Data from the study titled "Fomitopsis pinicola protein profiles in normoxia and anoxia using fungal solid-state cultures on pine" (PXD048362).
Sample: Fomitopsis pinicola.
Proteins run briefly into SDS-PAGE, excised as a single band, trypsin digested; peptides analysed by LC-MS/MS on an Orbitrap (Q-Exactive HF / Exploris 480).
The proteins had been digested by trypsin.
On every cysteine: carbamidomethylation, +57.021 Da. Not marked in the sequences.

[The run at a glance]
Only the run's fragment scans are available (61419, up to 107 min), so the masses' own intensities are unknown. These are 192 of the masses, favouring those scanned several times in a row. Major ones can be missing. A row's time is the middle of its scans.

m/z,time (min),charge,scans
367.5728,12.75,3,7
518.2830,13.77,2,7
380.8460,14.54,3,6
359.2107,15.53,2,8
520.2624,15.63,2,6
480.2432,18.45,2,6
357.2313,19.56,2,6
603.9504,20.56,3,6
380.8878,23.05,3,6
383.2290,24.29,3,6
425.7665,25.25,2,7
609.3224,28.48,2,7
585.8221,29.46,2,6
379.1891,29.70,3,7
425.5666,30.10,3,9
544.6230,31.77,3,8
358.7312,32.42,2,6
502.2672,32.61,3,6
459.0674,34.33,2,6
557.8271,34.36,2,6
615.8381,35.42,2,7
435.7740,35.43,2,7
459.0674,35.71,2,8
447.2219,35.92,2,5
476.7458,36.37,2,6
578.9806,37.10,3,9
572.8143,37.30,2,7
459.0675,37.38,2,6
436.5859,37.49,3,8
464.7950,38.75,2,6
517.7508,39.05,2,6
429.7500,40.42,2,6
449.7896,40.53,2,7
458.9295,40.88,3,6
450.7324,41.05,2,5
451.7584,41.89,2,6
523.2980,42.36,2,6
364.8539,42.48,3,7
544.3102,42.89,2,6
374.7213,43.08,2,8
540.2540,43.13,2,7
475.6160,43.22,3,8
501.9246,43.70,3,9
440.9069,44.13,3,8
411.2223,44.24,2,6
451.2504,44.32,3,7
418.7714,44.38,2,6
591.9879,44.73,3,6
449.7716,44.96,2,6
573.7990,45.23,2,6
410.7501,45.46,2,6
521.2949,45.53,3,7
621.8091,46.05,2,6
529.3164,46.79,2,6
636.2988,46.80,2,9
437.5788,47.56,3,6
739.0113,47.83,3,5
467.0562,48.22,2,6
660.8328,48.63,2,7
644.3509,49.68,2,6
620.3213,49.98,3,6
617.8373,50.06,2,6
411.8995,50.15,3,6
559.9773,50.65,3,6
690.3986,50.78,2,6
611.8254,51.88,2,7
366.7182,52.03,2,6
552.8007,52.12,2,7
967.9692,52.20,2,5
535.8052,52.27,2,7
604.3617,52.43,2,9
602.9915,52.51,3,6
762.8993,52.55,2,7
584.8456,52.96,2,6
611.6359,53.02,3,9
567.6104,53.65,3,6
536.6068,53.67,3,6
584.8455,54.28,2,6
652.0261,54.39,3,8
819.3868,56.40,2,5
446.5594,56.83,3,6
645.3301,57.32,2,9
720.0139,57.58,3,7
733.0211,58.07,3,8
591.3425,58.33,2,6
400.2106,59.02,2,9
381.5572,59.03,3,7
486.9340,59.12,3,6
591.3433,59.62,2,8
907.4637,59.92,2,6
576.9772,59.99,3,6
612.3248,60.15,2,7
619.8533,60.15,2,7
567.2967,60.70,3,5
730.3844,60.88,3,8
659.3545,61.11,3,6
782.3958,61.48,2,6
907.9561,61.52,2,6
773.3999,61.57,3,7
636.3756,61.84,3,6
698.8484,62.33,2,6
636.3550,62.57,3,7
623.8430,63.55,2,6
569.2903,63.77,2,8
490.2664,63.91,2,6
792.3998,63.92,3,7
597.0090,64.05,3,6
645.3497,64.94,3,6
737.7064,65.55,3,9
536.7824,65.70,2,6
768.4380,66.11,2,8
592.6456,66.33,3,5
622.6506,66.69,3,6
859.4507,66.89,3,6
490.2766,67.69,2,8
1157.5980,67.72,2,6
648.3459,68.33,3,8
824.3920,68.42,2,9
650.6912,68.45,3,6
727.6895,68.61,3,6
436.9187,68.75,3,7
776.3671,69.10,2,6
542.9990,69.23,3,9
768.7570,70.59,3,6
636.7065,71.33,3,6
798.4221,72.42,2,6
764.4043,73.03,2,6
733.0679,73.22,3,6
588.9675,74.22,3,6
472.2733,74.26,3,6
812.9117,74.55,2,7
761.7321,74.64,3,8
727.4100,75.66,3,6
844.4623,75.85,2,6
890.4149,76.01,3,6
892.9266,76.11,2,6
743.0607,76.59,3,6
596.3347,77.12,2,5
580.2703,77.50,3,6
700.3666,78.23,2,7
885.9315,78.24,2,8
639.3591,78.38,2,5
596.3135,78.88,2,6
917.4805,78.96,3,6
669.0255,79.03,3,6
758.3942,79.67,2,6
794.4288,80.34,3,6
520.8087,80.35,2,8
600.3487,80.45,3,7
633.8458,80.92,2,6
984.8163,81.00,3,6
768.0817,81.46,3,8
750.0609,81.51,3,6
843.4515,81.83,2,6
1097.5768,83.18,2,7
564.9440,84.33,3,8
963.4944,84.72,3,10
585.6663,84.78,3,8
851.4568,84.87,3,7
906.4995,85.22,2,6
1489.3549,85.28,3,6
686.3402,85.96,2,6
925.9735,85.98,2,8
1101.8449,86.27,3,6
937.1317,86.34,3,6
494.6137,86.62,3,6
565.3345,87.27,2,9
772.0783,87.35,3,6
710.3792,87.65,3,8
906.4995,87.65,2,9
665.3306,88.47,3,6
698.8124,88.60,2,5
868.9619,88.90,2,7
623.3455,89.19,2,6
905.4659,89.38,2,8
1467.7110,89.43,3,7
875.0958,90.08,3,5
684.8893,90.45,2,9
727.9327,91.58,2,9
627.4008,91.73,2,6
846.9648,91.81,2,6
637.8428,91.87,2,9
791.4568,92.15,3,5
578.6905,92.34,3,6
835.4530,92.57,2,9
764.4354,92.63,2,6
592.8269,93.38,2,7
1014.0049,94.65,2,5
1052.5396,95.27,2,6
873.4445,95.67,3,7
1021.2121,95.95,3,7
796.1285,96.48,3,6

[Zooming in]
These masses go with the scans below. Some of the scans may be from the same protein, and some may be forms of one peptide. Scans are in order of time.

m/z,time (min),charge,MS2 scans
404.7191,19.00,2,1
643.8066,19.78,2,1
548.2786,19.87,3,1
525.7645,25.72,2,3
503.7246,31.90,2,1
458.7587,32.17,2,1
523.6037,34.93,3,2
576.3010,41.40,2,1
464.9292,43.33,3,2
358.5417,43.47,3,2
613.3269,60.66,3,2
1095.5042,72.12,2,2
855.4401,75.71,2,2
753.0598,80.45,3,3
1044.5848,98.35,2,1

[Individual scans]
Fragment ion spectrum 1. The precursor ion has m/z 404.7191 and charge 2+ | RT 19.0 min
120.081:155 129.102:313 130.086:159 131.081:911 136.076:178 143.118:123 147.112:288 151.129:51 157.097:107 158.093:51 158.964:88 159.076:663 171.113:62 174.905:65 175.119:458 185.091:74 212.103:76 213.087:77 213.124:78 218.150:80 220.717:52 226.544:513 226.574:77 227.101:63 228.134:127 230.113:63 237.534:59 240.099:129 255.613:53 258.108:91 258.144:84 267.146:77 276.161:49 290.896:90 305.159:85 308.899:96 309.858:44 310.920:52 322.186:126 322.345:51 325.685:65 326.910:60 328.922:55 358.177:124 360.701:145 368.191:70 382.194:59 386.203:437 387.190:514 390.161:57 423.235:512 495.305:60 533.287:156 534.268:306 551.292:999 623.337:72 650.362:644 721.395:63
First choice: SAVQTFR
Certainty: almost certain
Source protein: Coatomer subunit alpha (FOMPIDRAFT_102011, S8DVA8, Fomitopsis schrenkii)
Peaks accounted for:
- y4, 551.292
- a2, 131.081
- b2, 159.076
- y5, 650.362
- y3, 423.235
- y1, 175.119
- b4, 386.203
- y4-NH3, 534.268
- y4-H2O, 533.287
- Imm-F, 120.081
- internal-VQ, 228.134
- y2, 322.186
- internal-AV-CO, 143.118
- y2-NH3, 305.159
- b3, 258.144
- y4-H2O²⁺, 267.146
- internal-QT-H2O, 212.103
- b4-H2O, 368.191
- y5²⁺, 325.685
- internal-QT, 230.113
- y6, 721.395
- internal-AV, 171.113
- y1-NH3, 158.093

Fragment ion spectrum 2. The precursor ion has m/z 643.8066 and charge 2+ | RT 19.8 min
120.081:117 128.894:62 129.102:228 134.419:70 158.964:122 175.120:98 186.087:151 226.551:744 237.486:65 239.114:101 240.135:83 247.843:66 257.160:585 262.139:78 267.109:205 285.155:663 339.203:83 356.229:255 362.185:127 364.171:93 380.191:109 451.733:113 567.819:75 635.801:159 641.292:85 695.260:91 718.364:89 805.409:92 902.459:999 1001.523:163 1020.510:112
First choice: HELIVSCGEDK
Certainty: highly likely
Source protein: Coatomer subunit alpha (FOMPIDRAFT_102011, S8DVA8, Fomitopsis schrenkii)
Peaks accounted for:
- y1-H2O, 129.102
- b2, 267.109
- b3-H2O, 362.185
- y9, 1020.510
- b3, 380.191
- a2, 239.114
- y6, 695.260
- y2, 262.139
Another precursor seems to contribute: AGGVVPSSTGSAAPK (2+, m/z 643.34): b3 186.087, b4 285.155, y10 902.459, y11 1001.523

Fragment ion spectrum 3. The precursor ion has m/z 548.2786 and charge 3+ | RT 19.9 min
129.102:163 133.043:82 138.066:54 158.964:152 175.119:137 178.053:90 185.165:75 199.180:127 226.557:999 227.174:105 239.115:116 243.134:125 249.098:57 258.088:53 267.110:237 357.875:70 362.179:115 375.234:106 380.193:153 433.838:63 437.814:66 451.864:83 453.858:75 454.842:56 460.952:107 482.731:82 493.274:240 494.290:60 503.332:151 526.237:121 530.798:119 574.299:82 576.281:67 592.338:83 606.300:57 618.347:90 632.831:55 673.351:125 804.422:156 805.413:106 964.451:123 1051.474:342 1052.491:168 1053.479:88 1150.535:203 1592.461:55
Relative to scan 2, the neutral mass is about 356.22 Da heavier. Shared peaks include that scan's b2 and b3. Shifted by that mass: scan 2's y2 to 618.347 (y5 here), y6 to 1051.474 (y9 here).
First choice: HELIVSCGEDKTVR
Certainty: almost certain
Source protein: Coatomer subunit alpha (FOMPIDRAFT_102011, S8DVA8, Fomitopsis schrenkii)
Peaks accounted for:
- y9, 1051.474
- b4, 493.274
- b2, 267.110
- y10, 1150.535
- y7, 804.422
- b3, 380.193
- y4, 503.332
- y1, 175.119
- internal-LI-CO, 199.180
- internal-EL, 243.134
- y8, 964.451
- y9²⁺, 526.237
- a2, 239.115
- b3-H2O, 362.179
- y3, 375.234
- internal-LI, 227.174
- y5, 618.347
- b5, 592.338
- y8²⁺, 482.731
- Imm-C(cam), 133.043
- b2-H2O, 249.098

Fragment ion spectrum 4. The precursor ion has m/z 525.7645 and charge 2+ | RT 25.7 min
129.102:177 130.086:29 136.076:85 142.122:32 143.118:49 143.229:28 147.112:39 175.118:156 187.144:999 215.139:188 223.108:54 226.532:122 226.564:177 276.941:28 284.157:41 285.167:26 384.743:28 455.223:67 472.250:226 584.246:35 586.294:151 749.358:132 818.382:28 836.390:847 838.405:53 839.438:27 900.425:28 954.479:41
First choice: TLSYNPAER
Certainty: almost certain
Source protein: Coatomer subunit alpha (FOMPIDRAFT_102011, S8DVA8, Fomitopsis schrenkii)
Peaks accounted for:
- a2, 187.144
- y7, 836.390
- y4, 472.250
- b2, 215.139
- y1, 175.118
- y5, 586.294
- y6, 749.358
- Imm-Y, 136.076
- y4-NH3, 455.223
- b3-H2O, 284.157
- y7-H2O, 818.382

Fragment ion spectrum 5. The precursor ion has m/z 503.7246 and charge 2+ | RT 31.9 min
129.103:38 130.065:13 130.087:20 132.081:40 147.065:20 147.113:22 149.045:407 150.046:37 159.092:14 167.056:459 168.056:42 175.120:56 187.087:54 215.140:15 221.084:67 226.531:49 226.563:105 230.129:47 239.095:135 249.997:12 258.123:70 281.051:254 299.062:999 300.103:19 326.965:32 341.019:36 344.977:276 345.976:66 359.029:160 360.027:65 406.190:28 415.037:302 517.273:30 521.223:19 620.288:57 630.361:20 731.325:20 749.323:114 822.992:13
First choice: AWEVDACR
Certainty: highly likely
Source protein: Coatomer subunit alpha (FOMPIDRAFT_102011, S8DVA8, Fomitopsis schrenkii)
Peaks accounted for:
- y6, 749.323
- b2, 258.123
- y5, 620.288
- y1, 175.120
- a2, 230.129
- y3, 406.190
- y6-H2O, 731.325
- y4, 521.223
- Imm-W, 159.092

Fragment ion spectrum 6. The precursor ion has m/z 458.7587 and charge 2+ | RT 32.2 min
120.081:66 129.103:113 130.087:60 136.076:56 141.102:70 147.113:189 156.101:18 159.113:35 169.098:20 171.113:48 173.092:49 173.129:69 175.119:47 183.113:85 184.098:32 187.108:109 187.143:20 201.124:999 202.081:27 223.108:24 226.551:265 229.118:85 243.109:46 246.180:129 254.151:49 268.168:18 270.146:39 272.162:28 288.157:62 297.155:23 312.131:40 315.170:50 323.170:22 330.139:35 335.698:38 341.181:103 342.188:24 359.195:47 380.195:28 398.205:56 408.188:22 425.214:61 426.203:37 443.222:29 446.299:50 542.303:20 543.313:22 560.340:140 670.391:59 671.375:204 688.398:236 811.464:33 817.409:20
First choice: DLQNSIVK
Certainty: highly likely
Source protein: Coatomer subunit alpha (FOMPIDRAFT_102011, S8DVA8, Fomitopsis schrenkii)
Peaks accounted for:
- a2, 201.124
- y6, 688.398
- y6-NH3, 671.375
- y1, 147.113
- y5, 560.340
- y2, 246.180
- y1-H2O, 129.103
- b2, 229.118
- y1-NH3, 130.087
- y6-H2O, 670.391
- y4, 446.299
- internal-QN, 243.109
- internal-QNS-H2O, 312.131
- y6-H2O²⁺, 335.698
- internal-QNS, 330.139
- internal-LQNS, 443.222
- y5-NH3²⁺, 272.162
- internal-NS, 202.081
- y5-NH3, 543.313

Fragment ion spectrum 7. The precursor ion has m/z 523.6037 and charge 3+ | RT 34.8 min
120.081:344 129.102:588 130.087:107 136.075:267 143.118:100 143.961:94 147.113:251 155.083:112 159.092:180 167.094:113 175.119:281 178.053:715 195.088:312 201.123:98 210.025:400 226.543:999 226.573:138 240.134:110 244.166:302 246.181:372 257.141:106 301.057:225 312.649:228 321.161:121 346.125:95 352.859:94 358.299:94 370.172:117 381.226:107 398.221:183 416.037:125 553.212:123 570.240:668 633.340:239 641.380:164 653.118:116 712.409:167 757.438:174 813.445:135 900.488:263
First choice: GHFNNVSTALFHPK
Certainty: almost certain
Source protein: Coatomer subunit alpha (FOMPIDRAFT_102011, S8DVA8, Fomitopsis schrenkii)
Peaks accounted for:
- b5, 570.240
- y1-H2O, 129.102
- Imm-F, 120.081
- b2, 195.088
- y2, 244.166
- y8, 900.488
- y1, 147.113
- internal-LFH, 398.221
- y6, 712.409
- y5, 641.380
- b5-NH3, 553.212
- a2, 167.094
- y1-NH3, 130.087
- y3, 381.226

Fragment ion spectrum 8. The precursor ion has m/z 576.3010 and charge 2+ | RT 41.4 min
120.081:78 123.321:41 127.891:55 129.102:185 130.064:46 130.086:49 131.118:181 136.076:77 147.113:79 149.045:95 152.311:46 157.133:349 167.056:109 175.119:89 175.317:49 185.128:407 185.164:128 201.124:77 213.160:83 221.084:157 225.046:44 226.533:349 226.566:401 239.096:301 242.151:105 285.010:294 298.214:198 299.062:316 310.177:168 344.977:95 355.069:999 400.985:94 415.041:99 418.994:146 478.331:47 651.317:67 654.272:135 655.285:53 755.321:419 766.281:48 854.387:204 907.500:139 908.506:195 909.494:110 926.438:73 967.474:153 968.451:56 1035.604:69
First choice: ALLVTGGDDYK
Certainty: almost certain
Source protein: Coatomer subunit alpha (FOMPIDRAFT_102011, S8DVA8, Fomitopsis schrenkii)
Peaks accounted for:
- y7, 755.321
- b2, 185.128
- a2, 157.133
- y8, 854.387
- b3, 298.214
- y1-H2O, 129.102
- y2, 310.177
- y9, 967.474
- y6, 654.272
- y1, 147.113
- Imm-Y, 136.076
- y1-NH3, 130.086

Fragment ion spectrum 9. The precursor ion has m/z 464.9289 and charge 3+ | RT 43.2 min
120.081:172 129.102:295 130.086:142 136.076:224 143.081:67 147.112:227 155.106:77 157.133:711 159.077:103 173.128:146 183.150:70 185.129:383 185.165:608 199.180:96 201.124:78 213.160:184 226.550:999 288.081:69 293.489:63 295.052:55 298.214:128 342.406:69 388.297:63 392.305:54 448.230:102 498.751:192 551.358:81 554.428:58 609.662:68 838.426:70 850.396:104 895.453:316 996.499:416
Against scan 8, the neutral mass is about 241.18 Da heavier. Shared peaks include that scan's b2, b3 and y1. Shifted by that mass: that scan's y2 to 551.358 (y4 here), y6 to 895.453 (y8 here), y7 to 996.499 (y9 here).
First choice: ALLVTGGDDYKIK
Certainty: almost certain
Source protein: Coatomer subunit alpha (FOMPIDRAFT_102011, S8DVA8, Fomitopsis schrenkii)
Peaks accounted for:
- a2, 157.133
- internal-LV-CO, 185.165
- y9, 996.499
- b2, 185.129
- y8, 895.453
- y1-H2O, 129.102
- y1, 147.112
- Imm-Y, 136.076
- y9²⁺, 498.751
- internal-LV, 213.160
- internal-VT-CO, 173.128
- y1-NH3, 130.086
- b3, 298.214
- internal-TG, 159.077
- y8²⁺, 448.230
- y4, 551.358
- internal-VT, 201.124
- y7, 838.426
- internal-GDD, 288.081
- y3, 388.297

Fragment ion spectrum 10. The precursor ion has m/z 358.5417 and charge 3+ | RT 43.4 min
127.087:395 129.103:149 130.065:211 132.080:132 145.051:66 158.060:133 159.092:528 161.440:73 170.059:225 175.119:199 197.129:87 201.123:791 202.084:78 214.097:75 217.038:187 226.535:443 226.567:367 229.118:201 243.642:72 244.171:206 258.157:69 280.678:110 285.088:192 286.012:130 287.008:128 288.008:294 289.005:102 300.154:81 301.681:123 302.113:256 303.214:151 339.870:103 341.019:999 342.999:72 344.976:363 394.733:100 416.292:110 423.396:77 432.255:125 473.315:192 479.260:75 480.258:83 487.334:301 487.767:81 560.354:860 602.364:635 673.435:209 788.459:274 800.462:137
First choice: VWDISGLRK
Certainty: almost certain
Source protein: Coatomer subunit alpha (FOMPIDRAFT_102011, S8DVA8, Fomitopsis schrenkii)
Peaks accounted for:
- y5, 560.354
- Imm-W, 159.092
- y7, 788.459
- y6, 673.435
- y4, 473.315
- y2, 303.214
- y1-H2O, 129.103
- y5²⁺, 280.678
- y3, 416.292
- y7²⁺, 394.733
- y8²⁺, 487.767
- y8-NH3²⁺, 479.260
- a2, 258.157

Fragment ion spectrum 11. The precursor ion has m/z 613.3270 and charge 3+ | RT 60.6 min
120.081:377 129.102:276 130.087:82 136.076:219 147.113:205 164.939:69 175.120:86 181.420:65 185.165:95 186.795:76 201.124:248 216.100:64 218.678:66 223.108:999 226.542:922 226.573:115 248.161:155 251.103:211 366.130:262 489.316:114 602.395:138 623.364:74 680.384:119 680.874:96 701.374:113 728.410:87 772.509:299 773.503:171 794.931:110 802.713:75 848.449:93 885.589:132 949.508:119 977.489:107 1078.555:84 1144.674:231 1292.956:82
First choice: SYDINTGSDIGLLSVRK
Certainty: almost certain
Source protein: Coatomer subunit alpha (FOMPIDRAFT_102011, S8DVA8, Fomitopsis schrenkii)
Peaks accounted for:
- a2, 223.108
- y7, 772.509
- y1-H2O, 129.102
- b3, 366.130
- internal-LS, 201.124
- y11, 1144.674
- Imm-Y, 136.076
- b2, 251.103
- y1, 147.113
- y5, 602.395
- y8, 885.589
- y13²⁺, 680.384
- y4, 489.316
- y14-NH3²⁺, 728.410
- y1-NH3, 130.087
- y12²⁺, 623.364
- internal-NT, 216.100

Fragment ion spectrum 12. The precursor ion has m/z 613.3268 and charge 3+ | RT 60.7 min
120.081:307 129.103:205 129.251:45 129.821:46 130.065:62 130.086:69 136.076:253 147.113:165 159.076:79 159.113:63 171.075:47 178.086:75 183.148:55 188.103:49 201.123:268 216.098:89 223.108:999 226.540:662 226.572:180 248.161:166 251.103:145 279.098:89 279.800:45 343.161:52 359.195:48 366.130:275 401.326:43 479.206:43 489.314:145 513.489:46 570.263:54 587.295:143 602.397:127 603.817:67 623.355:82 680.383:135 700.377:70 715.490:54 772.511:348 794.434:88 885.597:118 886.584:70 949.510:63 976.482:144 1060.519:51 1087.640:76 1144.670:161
Same precursor as scan 11 and at about the same time. The peaks in common include that scan's y1, y4, y5, y7, y8, y11, y12²⁺ and y13²⁺.
First choice: SYDINTGSDIGLLSVRK
Certainty: almost certain
Source protein: Coatomer subunit alpha (FOMPIDRAFT_102011, S8DVA8, Fomitopsis schrenkii)
Peaks accounted for:
- a2, 223.108
- y7, 772.511
- b3, 366.130
- internal-LS, 201.123
- Imm-Y, 136.076
- y1-H2O, 129.103
- y1, 147.113
- y11, 1144.670
- b2, 251.103
- y4, 489.314
- y13²⁺, 680.383
- y5, 602.397
- y8, 885.597
- internal-NT, 216.098
- internal-YD, 279.098
- y15²⁺, 794.434
- y12²⁺, 623.355
- internal-TG, 159.076
- y10, 1087.640
- y1-NH3, 130.086
- y6, 715.490
- internal-DIN, 343.161
- internal-NT-CO, 188.103
- b4, 479.206

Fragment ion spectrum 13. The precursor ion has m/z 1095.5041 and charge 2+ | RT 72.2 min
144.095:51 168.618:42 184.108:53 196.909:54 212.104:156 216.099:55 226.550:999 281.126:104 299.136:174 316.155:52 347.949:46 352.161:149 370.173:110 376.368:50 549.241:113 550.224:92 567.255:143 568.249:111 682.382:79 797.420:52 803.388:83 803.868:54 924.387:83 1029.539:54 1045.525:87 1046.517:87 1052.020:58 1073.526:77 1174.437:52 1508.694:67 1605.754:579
First choice: NTPNSAPGGSFDTFDTFSTVK
Certainty: highly likely
Source protein: Coatomer subunit alpha (FOMPIDRAFT_102011, S8DVA8, Fomitopsis schrenkii)
Peaks accounted for:
- y15, 1605.754
- internal-PNS, 299.136
- internal-PGG, 212.104
- b6-H2O, 567.255
- b6-NH3, 568.249
- internal-PNSA, 370.173
- internal-PNS-H2O, 281.126
- y9, 1045.525
- y15²⁺, 803.388
- y6, 682.382
- y14, 1508.694
- b2, 216.099
- y7, 797.420

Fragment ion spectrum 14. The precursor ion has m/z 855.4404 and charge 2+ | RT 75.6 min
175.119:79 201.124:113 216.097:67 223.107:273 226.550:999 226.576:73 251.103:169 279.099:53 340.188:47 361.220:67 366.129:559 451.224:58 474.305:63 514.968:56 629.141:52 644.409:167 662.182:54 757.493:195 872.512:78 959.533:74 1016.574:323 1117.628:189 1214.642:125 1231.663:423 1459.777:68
Relative to scan 12, the neutral mass is about 128.09 Da lighter. Shared peaks include that scan's b2 and b3. Shifted by that mass: scan 12's y4 to 361.220 (y3 here), y5 to 474.305 (y4 here), y7 to 644.409 (y6 here), y8 to 757.493 (y7 here), y11 to 1016.574 (y10 here).
First choice: SYDINTGSDIGLLSVR
Certainty: almost certain
Source protein: Coatomer subunit alpha (FOMPIDRAFT_102011, S8DVA8, Fomitopsis schrenkii)
Peaks accounted for:
- b3, 366.129
- y12, 1231.663
- y10, 1016.574
- a2, 223.107
- y7, 757.493
- y11, 1117.628
- b2, 251.103
- y6, 644.409
- y12-NH3, 1214.642
- internal-LS, 201.124
- y1, 175.119
- y8, 872.512
- y14, 1459.777
- y3, 361.220
- internal-NT, 216.097
- y4, 474.305
- internal-YD, 279.099

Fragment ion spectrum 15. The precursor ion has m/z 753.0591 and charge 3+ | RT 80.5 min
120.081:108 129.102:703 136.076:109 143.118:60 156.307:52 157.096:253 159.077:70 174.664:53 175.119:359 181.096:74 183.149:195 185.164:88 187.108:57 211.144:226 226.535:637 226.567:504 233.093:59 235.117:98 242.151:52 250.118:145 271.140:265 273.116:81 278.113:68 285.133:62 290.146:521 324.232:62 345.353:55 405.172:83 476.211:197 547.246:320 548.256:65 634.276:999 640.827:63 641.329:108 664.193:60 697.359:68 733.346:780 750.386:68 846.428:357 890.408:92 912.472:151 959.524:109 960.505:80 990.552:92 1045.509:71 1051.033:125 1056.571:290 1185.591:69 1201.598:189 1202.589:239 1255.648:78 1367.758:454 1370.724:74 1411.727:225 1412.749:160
First choice: GVNYATFHPTLPLIVSAADDR
Certainty: almost certain
Source protein: Coatomer subunit alpha (FOMPIDRAFT_102011, S8DVA8, Fomitopsis schrenkii)
Peaks accounted for:
- y6, 634.276
- y7, 733.346
- a2, 129.102
- y2, 290.146
- y13, 1367.758
- y1, 175.119
- y8, 846.428
- y5, 547.246
- y10, 1056.571
- b3, 271.140
- b2, 157.096
- internal-LP, 211.144
- b13, 1411.727
- y4, 476.211
- internal-LP-CO, 183.149
- b11, 1201.598
- y17²⁺, 912.472
- internal-NY-CO, 250.118
- y19²⁺, 1051.033
- Imm-Y, 136.076
- y9, 959.524
- Imm-F, 120.081
- internal-HP, 235.117
- b8, 890.408
- y3, 405.172
- y2-NH3, 273.116
- internal-SA, 159.077
- b13-H2O²⁺, 697.359
- internal-NY, 278.113
- b12-H2O²⁺, 640.827
- internal-FH, 285.133
- internal-VS, 187.108

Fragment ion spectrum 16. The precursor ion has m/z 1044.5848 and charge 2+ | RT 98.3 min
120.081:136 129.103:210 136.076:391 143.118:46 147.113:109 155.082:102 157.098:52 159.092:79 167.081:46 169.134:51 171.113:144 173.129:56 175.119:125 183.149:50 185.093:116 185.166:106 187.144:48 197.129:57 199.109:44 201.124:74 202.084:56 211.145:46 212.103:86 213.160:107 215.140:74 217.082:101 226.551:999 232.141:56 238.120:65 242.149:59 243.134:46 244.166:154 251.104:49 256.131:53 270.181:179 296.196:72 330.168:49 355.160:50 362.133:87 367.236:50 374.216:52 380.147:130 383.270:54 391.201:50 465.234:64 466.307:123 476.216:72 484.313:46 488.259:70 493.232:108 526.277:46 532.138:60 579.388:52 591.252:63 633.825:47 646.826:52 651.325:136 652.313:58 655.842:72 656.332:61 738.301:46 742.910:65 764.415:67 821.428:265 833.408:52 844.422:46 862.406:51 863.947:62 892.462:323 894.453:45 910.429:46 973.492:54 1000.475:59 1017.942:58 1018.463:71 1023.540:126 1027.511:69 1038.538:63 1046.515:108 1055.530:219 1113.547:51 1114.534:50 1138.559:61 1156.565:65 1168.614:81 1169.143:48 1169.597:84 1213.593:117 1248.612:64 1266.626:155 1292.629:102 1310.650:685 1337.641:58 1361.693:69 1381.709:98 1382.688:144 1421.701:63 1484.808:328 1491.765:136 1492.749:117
First choice: AVVLTISSDNGLFELTALPK
Certainty: highly likely
Source protein: Coatomer subunit alpha (FOMPIDRAFT_102011, S8DVA8, Fomitopsis schrenkii)
Peaks accounted for:
- y1-H2O, 129.103
- b3, 270.181
- y2, 244.166
- b2, 171.113
- Imm-F, 120.081
- y14, 1491.765
- b5-H2O, 466.307
- y1, 147.113
- b4, 383.270
- b6-H2O, 579.388
- a2, 143.118
- b5, 484.313

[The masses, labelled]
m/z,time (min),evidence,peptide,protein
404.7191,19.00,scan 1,SAVQTFR,Coatomer subunit alpha (S8DVA8)
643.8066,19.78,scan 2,HELIVSCGEDK,Coatomer subunit alpha (S8DVA8)
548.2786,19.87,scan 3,HELIVSCGEDKTVR,Coatomer subunit alpha (S8DVA8)
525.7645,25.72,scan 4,TLSYNPAER,Coatomer subunit alpha (S8DVA8)
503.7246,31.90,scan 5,AWEVDACR,Coatomer subunit alpha (S8DVA8)
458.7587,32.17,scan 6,DLQNSIVK,Coatomer subunit alpha (S8DVA8)
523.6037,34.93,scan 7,GHFNNVSTALFHPK,Coatomer subunit alpha (S8DVA8)
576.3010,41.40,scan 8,ALLVTGGDDYK,Coatomer subunit alpha (S8DVA8)
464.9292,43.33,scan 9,ALLVTGGDDYKIK,Coatomer subunit alpha (S8DVA8)
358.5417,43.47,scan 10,VWDISGLRK,Coatomer subunit alpha (S8DVA8)
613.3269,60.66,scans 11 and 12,SYDINTGSDIGLLSVRK,Coatomer subunit alpha (S8DVA8)
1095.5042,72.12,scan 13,NTPNSAPGGSFDTFDTFSTVK,Coatomer subunit alpha (S8DVA8)
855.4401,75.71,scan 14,SYDINTGSDIGLLSVR,Coatomer subunit alpha (S8DVA8)
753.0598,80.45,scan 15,GVNYATFHPTLPLIVSAADDR,Coatomer subunit alpha (S8DVA8)
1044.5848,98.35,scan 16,AVVLTISSDNGLFELTALPK,Coatomer subunit alpha (S8DVA8)

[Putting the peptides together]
- Scans 1, 2, 3, 4, 5, 6, 7, 8, 9, 10, 11, 12, 13, 14, 15 and 16: 15 peptides of Coatomer subunit alpha (FOMPIDRAFT_102011, S8DVA8, Fomitopsis schrenkii). These scans cover residues 67-79, 166-195, 204-224, 236-271, 279-285, 340-356, 366-394 and 437-444 of its 1212 residues.